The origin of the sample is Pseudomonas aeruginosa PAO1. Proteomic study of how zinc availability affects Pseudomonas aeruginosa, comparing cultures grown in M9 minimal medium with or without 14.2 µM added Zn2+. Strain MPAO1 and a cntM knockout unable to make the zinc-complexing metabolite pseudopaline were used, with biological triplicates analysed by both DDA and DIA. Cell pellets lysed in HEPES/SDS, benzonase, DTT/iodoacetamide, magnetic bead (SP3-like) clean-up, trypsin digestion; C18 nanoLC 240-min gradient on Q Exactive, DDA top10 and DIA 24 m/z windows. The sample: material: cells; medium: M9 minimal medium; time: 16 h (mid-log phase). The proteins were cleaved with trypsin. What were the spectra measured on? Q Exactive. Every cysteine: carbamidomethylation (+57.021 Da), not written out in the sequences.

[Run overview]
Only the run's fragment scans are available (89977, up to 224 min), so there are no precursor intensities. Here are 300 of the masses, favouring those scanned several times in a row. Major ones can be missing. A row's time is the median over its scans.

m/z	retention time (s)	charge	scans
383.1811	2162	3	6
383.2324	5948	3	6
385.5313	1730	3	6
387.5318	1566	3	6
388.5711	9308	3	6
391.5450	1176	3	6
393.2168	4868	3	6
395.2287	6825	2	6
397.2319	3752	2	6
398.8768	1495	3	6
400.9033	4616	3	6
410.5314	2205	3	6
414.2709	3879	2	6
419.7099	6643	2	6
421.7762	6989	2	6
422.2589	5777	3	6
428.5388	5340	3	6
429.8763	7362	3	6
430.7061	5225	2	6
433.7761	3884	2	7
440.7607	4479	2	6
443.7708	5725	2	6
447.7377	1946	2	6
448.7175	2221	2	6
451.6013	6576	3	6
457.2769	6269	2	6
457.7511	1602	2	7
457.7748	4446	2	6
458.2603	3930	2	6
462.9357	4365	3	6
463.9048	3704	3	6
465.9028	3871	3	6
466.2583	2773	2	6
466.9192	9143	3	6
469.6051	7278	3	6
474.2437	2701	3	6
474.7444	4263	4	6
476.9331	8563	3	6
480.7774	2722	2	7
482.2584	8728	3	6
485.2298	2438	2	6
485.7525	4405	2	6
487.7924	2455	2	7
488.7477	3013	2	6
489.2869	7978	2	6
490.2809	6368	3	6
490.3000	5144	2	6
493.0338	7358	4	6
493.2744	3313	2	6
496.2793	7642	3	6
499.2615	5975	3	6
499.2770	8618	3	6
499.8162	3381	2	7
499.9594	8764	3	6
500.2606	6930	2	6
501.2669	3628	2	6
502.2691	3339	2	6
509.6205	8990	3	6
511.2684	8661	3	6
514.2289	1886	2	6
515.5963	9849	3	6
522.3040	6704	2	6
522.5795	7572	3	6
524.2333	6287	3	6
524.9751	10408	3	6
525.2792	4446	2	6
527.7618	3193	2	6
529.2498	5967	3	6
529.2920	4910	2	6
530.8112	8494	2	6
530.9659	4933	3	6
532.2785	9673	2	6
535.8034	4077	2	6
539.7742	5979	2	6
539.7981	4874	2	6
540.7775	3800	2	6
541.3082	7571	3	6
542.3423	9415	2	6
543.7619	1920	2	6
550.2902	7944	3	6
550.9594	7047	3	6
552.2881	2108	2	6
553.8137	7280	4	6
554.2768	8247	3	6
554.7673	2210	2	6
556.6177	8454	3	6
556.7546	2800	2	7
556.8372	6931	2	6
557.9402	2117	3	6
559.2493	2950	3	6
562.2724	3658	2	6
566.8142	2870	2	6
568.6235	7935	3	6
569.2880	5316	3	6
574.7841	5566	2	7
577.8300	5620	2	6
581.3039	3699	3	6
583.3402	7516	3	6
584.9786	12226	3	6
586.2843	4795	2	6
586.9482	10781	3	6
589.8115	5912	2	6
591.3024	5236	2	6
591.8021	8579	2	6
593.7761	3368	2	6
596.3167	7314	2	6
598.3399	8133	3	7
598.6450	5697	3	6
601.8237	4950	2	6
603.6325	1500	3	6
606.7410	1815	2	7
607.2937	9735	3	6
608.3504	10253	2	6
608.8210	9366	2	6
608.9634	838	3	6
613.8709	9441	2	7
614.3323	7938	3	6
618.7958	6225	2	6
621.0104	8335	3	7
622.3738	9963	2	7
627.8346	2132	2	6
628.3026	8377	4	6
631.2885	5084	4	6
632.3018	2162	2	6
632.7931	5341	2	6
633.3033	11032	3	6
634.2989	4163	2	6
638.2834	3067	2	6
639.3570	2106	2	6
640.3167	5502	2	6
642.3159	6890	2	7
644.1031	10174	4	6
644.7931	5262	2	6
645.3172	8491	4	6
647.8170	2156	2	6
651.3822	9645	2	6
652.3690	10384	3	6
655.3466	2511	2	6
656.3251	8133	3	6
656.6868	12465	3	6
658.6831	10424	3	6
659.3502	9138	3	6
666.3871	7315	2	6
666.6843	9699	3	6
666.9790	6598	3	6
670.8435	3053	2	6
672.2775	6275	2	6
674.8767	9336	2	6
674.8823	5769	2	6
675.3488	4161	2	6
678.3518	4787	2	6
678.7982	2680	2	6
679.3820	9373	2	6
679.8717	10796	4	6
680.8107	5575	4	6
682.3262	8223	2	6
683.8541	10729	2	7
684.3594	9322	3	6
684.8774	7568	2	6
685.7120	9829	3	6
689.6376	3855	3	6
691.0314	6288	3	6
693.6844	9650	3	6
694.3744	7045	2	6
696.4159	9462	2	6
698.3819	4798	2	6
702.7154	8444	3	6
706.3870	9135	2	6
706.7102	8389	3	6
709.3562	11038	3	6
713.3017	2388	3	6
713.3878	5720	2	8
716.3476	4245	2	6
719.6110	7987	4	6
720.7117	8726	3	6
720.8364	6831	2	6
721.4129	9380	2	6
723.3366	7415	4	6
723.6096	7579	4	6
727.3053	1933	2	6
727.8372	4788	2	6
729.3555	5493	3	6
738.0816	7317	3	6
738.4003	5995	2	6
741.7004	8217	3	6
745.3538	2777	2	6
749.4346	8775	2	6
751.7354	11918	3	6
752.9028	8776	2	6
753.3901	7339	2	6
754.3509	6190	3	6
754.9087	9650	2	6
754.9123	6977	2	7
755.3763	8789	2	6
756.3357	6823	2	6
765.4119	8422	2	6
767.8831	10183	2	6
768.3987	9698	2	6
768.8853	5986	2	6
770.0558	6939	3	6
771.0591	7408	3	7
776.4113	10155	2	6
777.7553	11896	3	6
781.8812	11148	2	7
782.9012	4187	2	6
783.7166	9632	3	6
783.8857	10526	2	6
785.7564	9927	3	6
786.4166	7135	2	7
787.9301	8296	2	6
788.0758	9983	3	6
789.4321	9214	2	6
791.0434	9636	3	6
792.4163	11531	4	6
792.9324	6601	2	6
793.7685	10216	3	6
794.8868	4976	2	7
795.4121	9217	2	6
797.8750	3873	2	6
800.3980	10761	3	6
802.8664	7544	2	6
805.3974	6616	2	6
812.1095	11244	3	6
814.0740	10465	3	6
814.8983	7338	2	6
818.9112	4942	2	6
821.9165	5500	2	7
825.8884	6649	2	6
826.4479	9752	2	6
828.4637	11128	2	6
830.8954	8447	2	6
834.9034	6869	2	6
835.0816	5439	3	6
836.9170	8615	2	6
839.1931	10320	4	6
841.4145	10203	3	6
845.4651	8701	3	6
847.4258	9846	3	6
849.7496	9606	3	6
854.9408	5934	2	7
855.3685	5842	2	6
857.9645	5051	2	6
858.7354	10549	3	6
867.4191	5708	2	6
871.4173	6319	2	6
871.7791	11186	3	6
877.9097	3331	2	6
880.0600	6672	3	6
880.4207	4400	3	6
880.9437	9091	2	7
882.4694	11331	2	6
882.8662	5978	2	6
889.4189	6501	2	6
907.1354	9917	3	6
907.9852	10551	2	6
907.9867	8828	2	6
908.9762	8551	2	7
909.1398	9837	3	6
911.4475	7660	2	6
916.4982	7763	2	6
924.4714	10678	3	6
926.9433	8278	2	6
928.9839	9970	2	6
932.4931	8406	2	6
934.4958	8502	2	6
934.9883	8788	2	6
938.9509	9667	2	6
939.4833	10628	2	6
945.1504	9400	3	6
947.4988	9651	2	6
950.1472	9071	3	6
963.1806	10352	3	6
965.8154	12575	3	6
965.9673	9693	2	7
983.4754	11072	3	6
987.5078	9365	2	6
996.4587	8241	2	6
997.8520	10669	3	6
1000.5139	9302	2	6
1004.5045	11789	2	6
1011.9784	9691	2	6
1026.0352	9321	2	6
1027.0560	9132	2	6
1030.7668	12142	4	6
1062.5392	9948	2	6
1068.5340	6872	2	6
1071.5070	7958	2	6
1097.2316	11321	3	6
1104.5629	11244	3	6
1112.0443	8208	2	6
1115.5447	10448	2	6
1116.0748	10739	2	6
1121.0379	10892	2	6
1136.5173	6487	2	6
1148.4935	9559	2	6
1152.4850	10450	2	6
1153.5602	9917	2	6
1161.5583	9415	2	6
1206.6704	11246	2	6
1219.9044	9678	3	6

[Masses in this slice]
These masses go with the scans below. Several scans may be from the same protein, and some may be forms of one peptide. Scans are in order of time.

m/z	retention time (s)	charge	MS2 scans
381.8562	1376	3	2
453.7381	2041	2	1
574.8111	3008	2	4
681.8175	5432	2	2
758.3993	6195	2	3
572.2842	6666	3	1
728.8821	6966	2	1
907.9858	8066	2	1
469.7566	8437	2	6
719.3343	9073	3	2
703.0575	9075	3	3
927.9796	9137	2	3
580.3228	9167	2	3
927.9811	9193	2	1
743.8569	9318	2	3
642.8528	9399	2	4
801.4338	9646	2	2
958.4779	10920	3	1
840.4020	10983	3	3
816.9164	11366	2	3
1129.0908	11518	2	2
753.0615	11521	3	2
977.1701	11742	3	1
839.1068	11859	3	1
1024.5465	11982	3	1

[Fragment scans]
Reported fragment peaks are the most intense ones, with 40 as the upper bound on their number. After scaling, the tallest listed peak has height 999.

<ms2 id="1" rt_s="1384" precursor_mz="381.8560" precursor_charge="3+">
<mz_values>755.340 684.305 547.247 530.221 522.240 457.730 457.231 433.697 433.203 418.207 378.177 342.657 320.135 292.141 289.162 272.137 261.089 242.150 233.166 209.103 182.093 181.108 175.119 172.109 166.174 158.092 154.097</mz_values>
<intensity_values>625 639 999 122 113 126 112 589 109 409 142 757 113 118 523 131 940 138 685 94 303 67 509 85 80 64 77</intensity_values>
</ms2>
Ions assigned: 175.119: y1; 289.162: y2; 418.207: y3; 547.247: y4; 684.305: y5; 342.657: y5++; 755.340: y6; 378.177: y6++; 158.092: y1-NH3; 272.137: y2-NH3; 530.221: y4-NH3; 433.203: y7-H2O++; 433.697: y7-NH3++; 233.166: a2; 181.108: internal-AH-CO; 209.103: internal-AH; 242.150: internal-IQ
Candidates:
1. FIQAHEENR - 0.99
Source protein: Protein kinase domain-containing protein (PA4673.15, C6JW53)

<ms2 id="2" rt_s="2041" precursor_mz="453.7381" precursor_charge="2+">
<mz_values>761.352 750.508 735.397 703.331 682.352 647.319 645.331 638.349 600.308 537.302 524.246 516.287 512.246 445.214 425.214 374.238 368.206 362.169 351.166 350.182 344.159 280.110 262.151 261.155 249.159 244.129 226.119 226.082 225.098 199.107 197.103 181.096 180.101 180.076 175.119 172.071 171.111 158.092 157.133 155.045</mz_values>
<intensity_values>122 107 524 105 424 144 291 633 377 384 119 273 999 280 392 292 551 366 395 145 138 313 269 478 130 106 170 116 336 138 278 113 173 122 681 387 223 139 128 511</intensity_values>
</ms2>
Ions assigned: 261.155: y2; 374.238: y3; 537.302: y4; 638.349: y5; 735.397: y6; 368.206: y6++; 172.071: b2; 244.129: y2-NH3; 155.045: b2-NH3; 344.159: internal-PTY-H2O; 362.169: internal-PTY
Candidates:
1. GNPTYLNK - 0.99
Source protein: Protein kinase domain-containing protein (PA4673.15, C6JW53)

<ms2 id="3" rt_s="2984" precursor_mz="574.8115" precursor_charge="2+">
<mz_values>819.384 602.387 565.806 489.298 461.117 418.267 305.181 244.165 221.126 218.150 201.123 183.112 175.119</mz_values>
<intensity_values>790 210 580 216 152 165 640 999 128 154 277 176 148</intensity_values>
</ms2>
Ions assigned: 218.150: y2; 305.181: y3; 418.267: y4; 489.298: y5; 602.387: y6; 201.123: y2-NH3; 565.806: precursor-H2O++
Candidates:
1. QTESTIAISAK - 0.99
Source protein: Xanthine phosphoribosyltransferase (xpt, Q9HTQ6)

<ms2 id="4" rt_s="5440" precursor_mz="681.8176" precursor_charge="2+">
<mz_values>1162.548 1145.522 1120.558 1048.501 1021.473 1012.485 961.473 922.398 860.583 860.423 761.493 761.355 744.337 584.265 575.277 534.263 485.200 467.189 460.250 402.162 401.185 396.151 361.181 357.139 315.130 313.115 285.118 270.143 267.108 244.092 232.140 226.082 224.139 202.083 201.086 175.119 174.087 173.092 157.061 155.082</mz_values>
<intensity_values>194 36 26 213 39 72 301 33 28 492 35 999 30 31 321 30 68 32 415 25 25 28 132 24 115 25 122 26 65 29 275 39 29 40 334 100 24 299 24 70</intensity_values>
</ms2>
Ions assigned: 175.119: y1; 232.140: y2; 361.181: y3; 460.250: y4; 575.277: y5; 761.355: y6; 860.423: y7; 961.473: y8; 1048.501: y9; 1162.548: y10; 201.086: b2; 315.130: b3; 402.162: b4; 744.337: y6-NH3; 1145.522: y10-NH3; 485.200: b5-H2O; 584.265: b6-H2O; 173.092: a2; 174.087: internal-NS-CO; 202.083: internal-NS; 226.082: internal-EN-H2O; 244.092: internal-EN
Candidates:
1. AENSTVWDVEGR - 0.99
Source protein: 5-aminovalerate aminotransferase DavT (davT, Q9I6M4)

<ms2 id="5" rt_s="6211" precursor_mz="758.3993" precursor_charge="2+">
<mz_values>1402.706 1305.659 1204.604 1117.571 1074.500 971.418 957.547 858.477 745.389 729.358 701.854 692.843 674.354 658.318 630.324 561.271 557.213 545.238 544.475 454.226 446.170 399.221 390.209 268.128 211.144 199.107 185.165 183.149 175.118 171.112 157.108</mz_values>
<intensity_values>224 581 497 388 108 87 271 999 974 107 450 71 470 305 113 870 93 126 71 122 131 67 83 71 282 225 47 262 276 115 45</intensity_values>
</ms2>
Ions assigned: 175.118: y1; 390.209: y3; 561.271: y5; 674.354: y6; 745.389: y7; 858.477: y8; 957.547: y9; 1117.571: y10; 1204.604: y11; 1305.659: y12; 1402.706: y13; 701.854: y13++; 211.144: b2; 399.221: b4; 658.318: b6; 157.108: y1-H2O; 692.843: y13-H2O++; 183.149: a2; 630.324: a6; 171.112: internal-IG; 199.107: internal-PT; 446.170: internal-PTSC; 545.238: internal-PTSCV
Candidates:
1. IPTSCVLAIGNSQR - 0.99
Source protein: Protein kinase domain-containing protein (PA4673.15, C6JW53)

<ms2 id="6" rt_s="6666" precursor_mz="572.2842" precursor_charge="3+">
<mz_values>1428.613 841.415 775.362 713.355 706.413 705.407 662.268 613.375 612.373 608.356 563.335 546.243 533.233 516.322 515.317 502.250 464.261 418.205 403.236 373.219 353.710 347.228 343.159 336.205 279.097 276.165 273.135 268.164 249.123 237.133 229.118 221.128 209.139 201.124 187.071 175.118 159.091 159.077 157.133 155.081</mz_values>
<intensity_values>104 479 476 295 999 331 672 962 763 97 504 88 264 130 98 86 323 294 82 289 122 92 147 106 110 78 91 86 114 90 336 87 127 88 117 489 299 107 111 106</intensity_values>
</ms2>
Ions assigned: 175.118: y1; 418.205: y3; 533.233: y4; 662.268: y5; 775.362: y6; 237.133: b2; 336.205: b3; 464.261: b4; 563.335: b5; 841.415: b7; 209.139: a2
Candidates:
1. HVVQVYDVIEDNER - 0.99
Source protein: Protein kinase domain-containing protein (PA4673.15, C6JW53)
Probably co-isolated: LDNWPPASLK, 2+, precursor 570.81. Ions: 229.118: b2; 343.159: b3; 347.228: y3; 515.317: y5; 612.373: y6

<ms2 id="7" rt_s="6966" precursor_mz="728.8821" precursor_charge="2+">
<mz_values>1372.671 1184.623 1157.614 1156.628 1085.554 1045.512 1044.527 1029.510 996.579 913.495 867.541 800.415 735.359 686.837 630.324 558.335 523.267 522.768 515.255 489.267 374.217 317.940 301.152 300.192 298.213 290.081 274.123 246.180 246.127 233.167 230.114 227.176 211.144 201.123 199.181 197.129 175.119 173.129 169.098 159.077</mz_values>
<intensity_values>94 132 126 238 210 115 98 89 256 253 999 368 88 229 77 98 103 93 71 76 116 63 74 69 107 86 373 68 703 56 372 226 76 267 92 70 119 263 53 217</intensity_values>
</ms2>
Ions assigned: 175.119: y1; 374.217: y4; 558.335: y6; 867.541: y9; 996.579: y10; 1156.628: y11; 159.077: b2; 230.114: b3; 301.152: b4
Candidates:
1. SAAACEPLVALGAAR - 0.99
Source protein: Probable dehydrogenase (PA2199, Q9I1R8)
Probably co-isolated: CLVGDLPVDGGEVK, 2+, precursor 729.37. Ions: 246.180: y2; 274.123: b2; 489.267: y5; 800.415: y8; 913.495: y9; 1085.554: y11; 1184.623: y12

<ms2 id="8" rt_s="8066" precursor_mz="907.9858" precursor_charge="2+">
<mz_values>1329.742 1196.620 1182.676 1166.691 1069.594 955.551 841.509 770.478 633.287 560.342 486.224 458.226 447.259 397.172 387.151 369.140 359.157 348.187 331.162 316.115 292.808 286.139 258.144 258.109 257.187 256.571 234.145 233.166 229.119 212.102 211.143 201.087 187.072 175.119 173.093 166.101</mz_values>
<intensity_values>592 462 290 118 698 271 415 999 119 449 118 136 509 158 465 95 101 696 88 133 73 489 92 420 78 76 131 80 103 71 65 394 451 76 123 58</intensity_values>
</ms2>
Ions assigned: 234.145: y2; 348.187: y3; 447.259: y4; 560.342: y5; 770.478: y7; 841.509: y8; 955.551: y9; 1069.594: y10; 1182.676: y11; 1329.742: y12; 201.087: b2; 258.109: b3; 387.151: b4; 486.224: b5; 633.287: b6; 331.162: y3-NH3; 369.140: b4-H2O; 173.093: a2; 359.157: a4; 458.226: a5; 187.072: internal-EG; 211.143: internal-PI; 229.119: internal-EV; 286.139: internal-GEV; 316.115: internal-EGE
Candidates:
1. AEGEVFINNAPILVNSK - 0.99
Source protein: Protein kinase domain-containing protein (PA4673.15, C6JW53)

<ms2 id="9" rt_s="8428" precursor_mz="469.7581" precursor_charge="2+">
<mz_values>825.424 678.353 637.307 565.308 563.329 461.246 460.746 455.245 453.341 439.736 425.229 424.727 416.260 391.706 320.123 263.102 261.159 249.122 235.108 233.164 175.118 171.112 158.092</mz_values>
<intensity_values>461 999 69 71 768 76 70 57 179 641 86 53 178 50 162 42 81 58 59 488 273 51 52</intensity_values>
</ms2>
Ions assigned: 175.118: y1; 416.260: y4; 563.329: y5; 678.353: y6; 825.424: y7; 261.159: b2; 158.092: y1-NH3; 233.164: a2; 460.746: precursor-H2O++; 461.246: precursor-NH3++; 171.112: internal-GL; 235.108: internal-FD-CO; 263.102: internal-FD; 320.123: internal-DFG
Candidates:
1. IFDFGLAR - 0.99
Source protein: Protein kinase domain-containing protein (PA4673.15, C6JW53)

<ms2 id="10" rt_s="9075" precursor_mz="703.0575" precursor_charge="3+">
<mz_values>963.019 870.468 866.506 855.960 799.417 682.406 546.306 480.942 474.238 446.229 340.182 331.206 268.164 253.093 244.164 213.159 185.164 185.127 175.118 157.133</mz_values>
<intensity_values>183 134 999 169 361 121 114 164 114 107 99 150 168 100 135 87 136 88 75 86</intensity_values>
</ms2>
Ions assigned: no assignments
Candidates: unknown

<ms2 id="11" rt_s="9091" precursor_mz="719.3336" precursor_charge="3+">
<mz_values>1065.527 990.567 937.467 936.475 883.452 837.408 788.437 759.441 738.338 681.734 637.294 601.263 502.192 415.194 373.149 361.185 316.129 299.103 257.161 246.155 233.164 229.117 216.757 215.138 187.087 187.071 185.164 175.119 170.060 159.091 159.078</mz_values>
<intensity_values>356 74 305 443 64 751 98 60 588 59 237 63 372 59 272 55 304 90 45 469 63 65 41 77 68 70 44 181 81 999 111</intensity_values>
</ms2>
Ions assigned: no assignments
Candidates: no confident match
Some peaks fit a peptide that may have been co-isolated: DAWEVVTFEDAR, 2+, precursor 719.33. Ions: 175.119: y1; 187.071: b2; 246.155: y2; 361.185: y3; 373.149: b3; 502.192: b4; 601.263: b5; 637.294: y5; 738.338: y6; 837.408: y7; 936.475: y8; 1065.527: y9

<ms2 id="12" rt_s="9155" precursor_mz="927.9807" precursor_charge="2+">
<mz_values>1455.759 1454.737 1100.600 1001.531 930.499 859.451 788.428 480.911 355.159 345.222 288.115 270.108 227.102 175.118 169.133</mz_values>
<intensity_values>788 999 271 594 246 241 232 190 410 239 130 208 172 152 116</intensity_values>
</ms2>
Ions assigned: 175.118: y1; 345.222: y3; 788.428: y8; 859.451: y9; 930.499: y10; 1001.531: y11; 1100.600: y12; 1454.737: y15; 288.115: b3; 270.108: b3-H2O; 227.102: internal-PE; 355.159: internal-PEQ
Candidates:
1. EASLPEQVAAAGGTLDGLR - 0.99
Source protein: Probable two-component response regulator (PA2798, Q9I045)

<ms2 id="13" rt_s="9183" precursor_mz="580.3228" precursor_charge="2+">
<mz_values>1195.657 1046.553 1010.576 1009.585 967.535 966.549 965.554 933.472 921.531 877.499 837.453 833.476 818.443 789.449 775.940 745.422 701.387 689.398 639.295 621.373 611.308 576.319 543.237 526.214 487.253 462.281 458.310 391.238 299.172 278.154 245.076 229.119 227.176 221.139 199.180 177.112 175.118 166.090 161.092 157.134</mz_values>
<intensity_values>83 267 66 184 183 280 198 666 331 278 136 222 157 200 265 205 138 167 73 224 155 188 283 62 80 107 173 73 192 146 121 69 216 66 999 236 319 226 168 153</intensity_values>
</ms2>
Ions assigned: 278.154: y2; 391.238: y3; 462.281: y4; 576.319: y5; 689.398: y6; 818.443: y7; 933.472: y8; 1046.553: y9; 227.176: b2; 199.180: a2; 299.172: internal-LNA
Candidates:
1. ILDELNALMK - 0.99
Source protein: Protein kinase domain-containing protein (PA4673.15, C6JW53)

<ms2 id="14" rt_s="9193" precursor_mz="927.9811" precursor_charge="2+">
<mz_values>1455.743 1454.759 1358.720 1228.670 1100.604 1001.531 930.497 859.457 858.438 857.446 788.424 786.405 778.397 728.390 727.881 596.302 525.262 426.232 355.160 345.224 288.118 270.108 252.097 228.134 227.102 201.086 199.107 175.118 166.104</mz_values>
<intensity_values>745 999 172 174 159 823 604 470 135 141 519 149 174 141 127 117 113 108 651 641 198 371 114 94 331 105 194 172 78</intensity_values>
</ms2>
Same precursor as scan 12. Recurring here: scan 12's y1, y3, y8, y9, y10, y11, y12 and y15.
Ions assigned: 175.118: y1; 345.224: y3; 788.424: y8; 859.457: y9; 930.497: y10; 1001.531: y11; 1100.604: y12; 1228.670: y13; 1454.759: y15; 727.881: y15++; 201.086: b2; 288.118: b3; 270.108: b3-H2O; 199.107: internal-PE-CO; 227.102: internal-PE; 228.134: internal-QV; 355.160: internal-PEQ; 525.262: internal-PEQVA; 596.302: internal-PEQVAA
Candidates:
1. EASLPEQVAAAGGTLDGLR - 0.99
Source protein: Probable two-component response regulator (PA2798, Q9I045)

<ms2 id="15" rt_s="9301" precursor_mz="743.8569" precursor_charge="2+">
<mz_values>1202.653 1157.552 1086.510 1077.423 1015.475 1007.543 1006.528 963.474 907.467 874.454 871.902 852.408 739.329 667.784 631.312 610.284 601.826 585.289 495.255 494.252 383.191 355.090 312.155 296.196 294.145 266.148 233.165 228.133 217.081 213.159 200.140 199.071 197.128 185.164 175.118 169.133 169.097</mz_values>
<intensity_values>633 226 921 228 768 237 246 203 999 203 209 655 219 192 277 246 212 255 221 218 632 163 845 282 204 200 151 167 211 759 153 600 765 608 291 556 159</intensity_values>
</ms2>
Ions assigned: 495.255: y4; 610.284: y5; 739.329: y6; 852.408: y7; 1015.475: y8; 1086.510: y9; 1157.552: y10; 217.081: b2; 199.071: b2-H2O; 312.155: b3-H2O; 383.191: b4-H2O
Candidates:
1. ESLAAYLEDSNFK - 0.99
Source protein: Probable two-component response regulator (PA2798, Q9I045)
Probably co-isolated: VLAPVVYLAQAEGR, 2+, precursor 743.43. Ions: 175.118: y1; 213.159: b2; 631.312: y6; 907.467: y8; 1006.528: y9; 1202.653: y11

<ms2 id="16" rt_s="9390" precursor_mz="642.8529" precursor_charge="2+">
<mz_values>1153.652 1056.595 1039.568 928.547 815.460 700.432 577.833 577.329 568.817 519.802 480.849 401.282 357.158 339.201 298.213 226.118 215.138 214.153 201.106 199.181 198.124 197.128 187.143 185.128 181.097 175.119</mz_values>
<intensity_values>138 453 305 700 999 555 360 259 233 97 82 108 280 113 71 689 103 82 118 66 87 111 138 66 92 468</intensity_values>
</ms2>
Ions assigned: 175.119: y1; 401.282: y3; 700.432: y6; 815.460: y7; 928.547: y8; 1056.595: y9; 1153.652: y10; 577.329: y10++; 357.158: b3; 1039.568: y9-NH3; 519.802: y9-H2O++; 568.817: y10-NH3++; 201.106: a2; 198.124: internal-PQ-CO; 226.118: internal-PQ; 339.201: internal-PQI; 577.833: y10++ iso1
Candidates:
1. MPQIDGLELIR - 0.99
Source protein: Probable two-component response regulator (PA2798, Q9I045)

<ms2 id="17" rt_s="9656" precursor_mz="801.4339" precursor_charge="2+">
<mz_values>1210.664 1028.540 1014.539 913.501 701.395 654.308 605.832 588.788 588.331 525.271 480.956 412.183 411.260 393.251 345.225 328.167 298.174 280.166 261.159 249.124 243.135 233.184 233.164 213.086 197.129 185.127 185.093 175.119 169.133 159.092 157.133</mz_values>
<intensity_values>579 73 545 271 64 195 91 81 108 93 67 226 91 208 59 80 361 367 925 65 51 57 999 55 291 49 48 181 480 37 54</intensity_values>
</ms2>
Ions assigned: 913.501: y8; 1210.664: y11; 605.832: y11++; 261.159: b2; 588.331: b5; 1014.539: b9; 233.164: a2; 169.133: internal-PV-CO; 185.093: internal-PD-CO; 197.129: internal-PV; 213.086: internal-PD; 243.135: internal-LE; 280.166: internal-PVT-H2O; 298.174: internal-PVT; 328.167: internal-MPV; 411.260: internal-PVTI; 412.183: internal-PDAQ; 654.308: internal-PDAQLE
Candidates:
1. FLMPVTIPDAQLEK - 0.90
Source protein: 5-aminovalerate aminotransferase DavT (davT, Q9I6M4)

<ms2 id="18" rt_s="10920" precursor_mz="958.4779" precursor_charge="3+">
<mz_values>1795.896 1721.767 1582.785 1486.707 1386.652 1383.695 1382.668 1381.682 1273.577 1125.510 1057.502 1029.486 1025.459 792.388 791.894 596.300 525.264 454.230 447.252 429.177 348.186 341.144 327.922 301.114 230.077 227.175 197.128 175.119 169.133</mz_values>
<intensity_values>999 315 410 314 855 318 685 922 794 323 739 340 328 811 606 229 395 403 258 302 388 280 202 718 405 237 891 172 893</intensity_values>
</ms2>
Ions assigned: 348.186: y3; 447.252: y4; 1057.502: y10; 1381.682: y13; 230.077: b2; 301.114: b3; 429.177: b4; 341.144: internal-PQD; 454.230: internal-PQDI; 525.264: internal-PQDIA; 596.300: internal-PQDIAA
Candidates:
1. NDAQPQDIAAIIIEPVQGEGGFYVNSK - 0.90
Source protein: 5-aminovalerate aminotransferase DavT (davT, Q9I6M4)

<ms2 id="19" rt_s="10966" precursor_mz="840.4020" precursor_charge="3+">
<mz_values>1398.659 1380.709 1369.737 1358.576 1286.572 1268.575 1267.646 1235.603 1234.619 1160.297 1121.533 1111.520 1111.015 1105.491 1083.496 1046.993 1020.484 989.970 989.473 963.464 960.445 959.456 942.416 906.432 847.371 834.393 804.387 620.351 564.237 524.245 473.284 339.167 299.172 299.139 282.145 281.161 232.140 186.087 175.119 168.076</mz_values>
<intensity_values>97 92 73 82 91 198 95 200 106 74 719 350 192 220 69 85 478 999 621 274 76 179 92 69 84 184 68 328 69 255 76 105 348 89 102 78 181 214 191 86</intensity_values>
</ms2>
Ions assigned: no assignments
Candidates: no reliable match

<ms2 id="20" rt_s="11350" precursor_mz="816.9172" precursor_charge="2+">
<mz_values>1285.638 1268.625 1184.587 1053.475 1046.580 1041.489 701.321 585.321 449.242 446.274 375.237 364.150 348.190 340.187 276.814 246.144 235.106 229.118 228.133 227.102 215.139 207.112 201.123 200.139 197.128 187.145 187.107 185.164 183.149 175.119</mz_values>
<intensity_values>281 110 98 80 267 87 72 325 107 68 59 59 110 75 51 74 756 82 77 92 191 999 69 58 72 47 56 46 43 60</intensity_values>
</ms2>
Ions assigned: 246.144: y2; 585.321: y5; 1184.587: y10; 1285.638: y11; 235.106: b2; 348.190: b3; 449.242: b4; 228.133: y2-H2O; 229.118: y2-NH3; 207.112: a2; 187.145: internal-IT-CO; 197.128: internal-IT-H2O; 201.123: internal-LS; 215.139: internal-IT; 227.102: internal-PE; 340.187: internal-PEI; 364.150: internal-TFD
Candidates:
1. SFITFDLSHPEINL - 0.90
Source protein: Protein kinase domain-containing protein (PA4673.15, C6JW53)

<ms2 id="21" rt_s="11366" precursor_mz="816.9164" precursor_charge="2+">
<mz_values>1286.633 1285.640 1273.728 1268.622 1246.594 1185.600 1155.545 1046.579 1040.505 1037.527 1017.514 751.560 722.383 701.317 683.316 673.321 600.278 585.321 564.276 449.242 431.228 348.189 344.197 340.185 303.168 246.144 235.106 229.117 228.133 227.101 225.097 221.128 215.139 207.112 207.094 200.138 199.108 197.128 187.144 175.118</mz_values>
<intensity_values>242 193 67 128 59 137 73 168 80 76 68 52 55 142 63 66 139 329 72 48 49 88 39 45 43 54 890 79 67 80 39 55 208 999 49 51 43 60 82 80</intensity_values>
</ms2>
The same precursor as scan 20 and at about the same time. The peaks in common include scan 20's b2, b3, b4, y2, y5 and y11.
Ions assigned: 246.144: y2; 585.321: y5; 722.383: y6; 1037.527: y9; 1285.640: y11; 235.106: b2; 348.189: b3; 449.242: b4; 228.133: y2-H2O; 229.117: y2-NH3; 1268.622: y11-NH3; 431.228: b4-H2O; 564.276: b10-H2O++; 207.112: a2; 187.144: internal-IT-CO; 197.128: internal-IT-H2O; 199.108: internal-PE-CO; 215.139: internal-IT; 225.097: internal-SH; 227.101: internal-PE; 340.185: internal-PEI; 1286.633: y11 iso1
Candidates:
1. SFITFDLSHPEINL - 0.99
Source protein: Protein kinase domain-containing protein (PA4673.15, C6JW53)

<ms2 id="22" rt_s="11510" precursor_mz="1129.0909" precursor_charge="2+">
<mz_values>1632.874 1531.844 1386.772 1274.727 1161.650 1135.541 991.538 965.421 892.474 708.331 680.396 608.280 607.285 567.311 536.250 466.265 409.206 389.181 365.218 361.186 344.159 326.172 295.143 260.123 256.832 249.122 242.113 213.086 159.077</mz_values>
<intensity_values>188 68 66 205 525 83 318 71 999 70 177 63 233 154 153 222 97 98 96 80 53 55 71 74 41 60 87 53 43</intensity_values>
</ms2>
Ions assigned: 365.218: y3; 466.265: y4; 567.311: y5; 680.396: y6; 892.474: y8; 991.538: y9; 1161.650: y11; 1274.727: y12; 1531.844: y14; 1632.874: y15; 159.077: b2; 260.123: b3; 242.113: b3-H2O; 389.181: b4-H2O; 536.250: b5-H2O; 607.285: b6-H2O; 708.331: b7-H2O; 965.421: b9-H2O; 1135.541: b11-H2O; 213.086: internal-PD; 249.122: internal-TF; 295.143: internal-FF; 326.172: internal-PDL
Candidates:
1. TGTFFATEQLGIVPDLTTFAK - 0.99
Source protein: 5-aminovalerate aminotransferase DavT (davT, Q9I6M4)

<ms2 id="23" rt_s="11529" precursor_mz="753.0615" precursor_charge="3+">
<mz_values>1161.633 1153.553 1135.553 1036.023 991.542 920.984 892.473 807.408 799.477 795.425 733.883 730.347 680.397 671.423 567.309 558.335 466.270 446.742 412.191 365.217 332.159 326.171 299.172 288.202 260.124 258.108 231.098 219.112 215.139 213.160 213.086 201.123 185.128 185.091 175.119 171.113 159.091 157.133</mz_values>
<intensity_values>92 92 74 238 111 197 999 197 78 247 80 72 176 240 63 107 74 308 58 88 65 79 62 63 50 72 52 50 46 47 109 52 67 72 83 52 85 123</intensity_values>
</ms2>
Same neutral mass as scan 22, in a different charge state and at about the same time. Shared peaks include scan 22's b3, y3, y4, y5, y6, y8 and y9.
Ions assigned: 365.217: y3; 466.270: y4; 567.309: y5; 680.397: y6; 795.425: y7; 892.473: y8; 446.742: y8++; 991.542: y9; 260.124: b3; 1153.553: b11; 201.123: y2-NH3; 1135.553: b11-H2O; 171.113: internal-LG; 185.091: internal-PD-CO; 213.086: internal-PD; 213.160: internal-IV; 215.139: internal-LT; 219.112: internal-FA; 231.098: internal-TE; 258.108: internal-EQ; 299.172: internal-QLG; 326.171: internal-PDL
Candidates:
1. TGTFFATEQLGIVPDLTTFAK - 0.99
Source protein: 5-aminovalerate aminotransferase DavT (davT, Q9I6M4)

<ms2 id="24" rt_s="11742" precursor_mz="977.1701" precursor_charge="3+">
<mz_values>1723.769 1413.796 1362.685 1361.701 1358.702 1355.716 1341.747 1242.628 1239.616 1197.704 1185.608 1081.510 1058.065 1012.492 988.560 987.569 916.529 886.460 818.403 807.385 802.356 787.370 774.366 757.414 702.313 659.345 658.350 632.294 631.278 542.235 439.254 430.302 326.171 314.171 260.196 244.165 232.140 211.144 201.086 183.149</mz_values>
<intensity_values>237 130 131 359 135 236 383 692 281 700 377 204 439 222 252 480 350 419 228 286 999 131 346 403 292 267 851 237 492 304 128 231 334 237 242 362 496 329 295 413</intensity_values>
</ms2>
Ions assigned: 260.196: y2; 430.302: y4; 916.529: y9; 987.569: y10; 1197.704: y12; 1341.747: y14; 1058.065: y23++; 201.086: b2; 314.171: b3; 631.278: b6; 542.235: b5-H2O
Candidates:
1. AEIMDAIAPGGLGGTYAGSPIACAAALAVLK - 0.90
Source protein: 5-aminovalerate aminotransferase DavT (davT, Q9I6M4)

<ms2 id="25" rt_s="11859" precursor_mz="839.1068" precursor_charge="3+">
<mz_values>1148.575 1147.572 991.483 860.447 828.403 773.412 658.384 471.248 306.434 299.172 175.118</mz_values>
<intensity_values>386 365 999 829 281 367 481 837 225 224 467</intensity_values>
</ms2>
Ions assigned: 175.118: y1; 658.384: y6; 773.412: y7; 860.447: y8; 991.483: y9; 1147.572: y11; 828.403: b8; 1148.575: y11 iso1
Candidates:
1. QTASETPIIVLSGAGVMSDAVEALR - 0.90
Source protein: Probable two-component response regulator (PA2798, Q9I045)

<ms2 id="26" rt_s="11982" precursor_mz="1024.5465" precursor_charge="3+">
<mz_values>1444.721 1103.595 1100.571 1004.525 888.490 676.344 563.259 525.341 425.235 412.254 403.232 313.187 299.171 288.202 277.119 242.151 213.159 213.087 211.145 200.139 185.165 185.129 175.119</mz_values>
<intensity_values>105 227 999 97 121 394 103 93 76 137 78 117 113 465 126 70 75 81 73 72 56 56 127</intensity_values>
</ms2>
Ions assigned: 175.119: y1; 288.202: y2; 403.232: y3; 563.259: y4; 676.344: y5; 888.490: y7; 1100.571: y9; 1444.721: y12; 213.159: b2; 412.254: b4; 525.341: b5; 185.165: a2; 185.129: internal-AL; 213.087: internal-PD; 242.151: internal-LQ; 277.119: internal-FE; 299.171: internal-ALN; 313.187: internal-LQA; 425.235: internal-PDLV
Candidates:
1. VLQALNGLQGLQIFESEQPDLVICDLR as its M+3 isotope - 0.85
Source protein: Probable two-component response regulator (PA2798, Q9I045)

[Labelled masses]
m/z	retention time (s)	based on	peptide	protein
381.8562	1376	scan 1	FIQAHEENR	Protein kinase domain-containing protein (C6JW53)
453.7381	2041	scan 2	GNPTYLNK	Protein kinase domain-containing protein (C6JW53)
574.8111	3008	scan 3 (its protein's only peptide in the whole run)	QTESTIAISAK	xpt (rests on one peptide)
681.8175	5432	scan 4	AENSTVWDVEGR	davT
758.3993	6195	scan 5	IPTSCVLAIGNSQR	Protein kinase domain-containing protein (C6JW53)
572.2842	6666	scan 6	HVVQVYDVIEDNER	Protein kinase domain-containing protein (C6JW53)
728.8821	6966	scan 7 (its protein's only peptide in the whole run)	SAAACEPLVALGAAR	Probable dehydrogenase (Q9I1R8) (rests on one peptide)
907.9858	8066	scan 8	AEGEVFINNAPILVNSK	Protein kinase domain-containing protein (C6JW53)
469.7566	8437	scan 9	IFDFGLAR	Protein kinase domain-containing protein (C6JW53)
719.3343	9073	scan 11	not assigned	-
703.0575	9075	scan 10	not assigned	-
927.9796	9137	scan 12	EASLPEQVAAAGGTLDGLR	Probable two-component response regulator (Q9I045)
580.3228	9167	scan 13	ILDELNALMK	Protein kinase domain-containing protein (C6JW53)
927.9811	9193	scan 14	EASLPEQVAAAGGTLDGLR	Probable two-component response regulator (Q9I045)
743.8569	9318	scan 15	ESLAAYLEDSNFK	Probable two-component response regulator (Q9I045)
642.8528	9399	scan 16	MPQIDGLELIR	Probable two-component response regulator (Q9I045)
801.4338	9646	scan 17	FLMPVTIPDAQLEK	davT
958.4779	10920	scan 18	NDAQPQDIAAIIIEPVQGEGGFYVNSK	davT
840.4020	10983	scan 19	not assigned	-
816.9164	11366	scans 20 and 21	SFITFDLSHPEINL	Protein kinase domain-containing protein (C6JW53)
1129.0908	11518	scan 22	TGTFFATEQLGIVPDLTTFAK	davT
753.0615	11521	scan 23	TGTFFATEQLGIVPDLTTFAK	davT
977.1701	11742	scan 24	AEIMDAIAPGGLGGTYAGSPIACAAALAVLK	davT
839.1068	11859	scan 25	QTASETPIIVLSGAGVMSDAVEALR	Probable two-component response regulator (Q9I045)
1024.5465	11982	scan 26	VLQALNGLQGLQIFESEQPDLVICDLR as its M+3 isotope	Probable two-component response regulator (Q9I045)

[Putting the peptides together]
- Scans 1, 2, 5, 6, 8, 9, 13, 20 and 21: 8 peptides of Protein kinase domain-containing protein (PA4673.15, C6JW53). These scans cover residues 37-45, 47-56, 61-74, 139-146, 264-271, 300-330 and 336-349 of its 349 residues.
- Scans 4, 17, 18, 22, 23 and 24: 5 peptides of 5-aminovalerate aminotransferase DavT (davT, Q9I6M4). These scans cover residues 31-42, 194-220, 249-269, 284-314 and 400-413 of its 426 residues.
- Scans 12, 14, 15, 16, 25 and 26: 5 peptides of Probable two-component response regulator (PA2798, Q9I045). These scans cover residues 19-69, 73-97 and 351-369 of its 394 residues.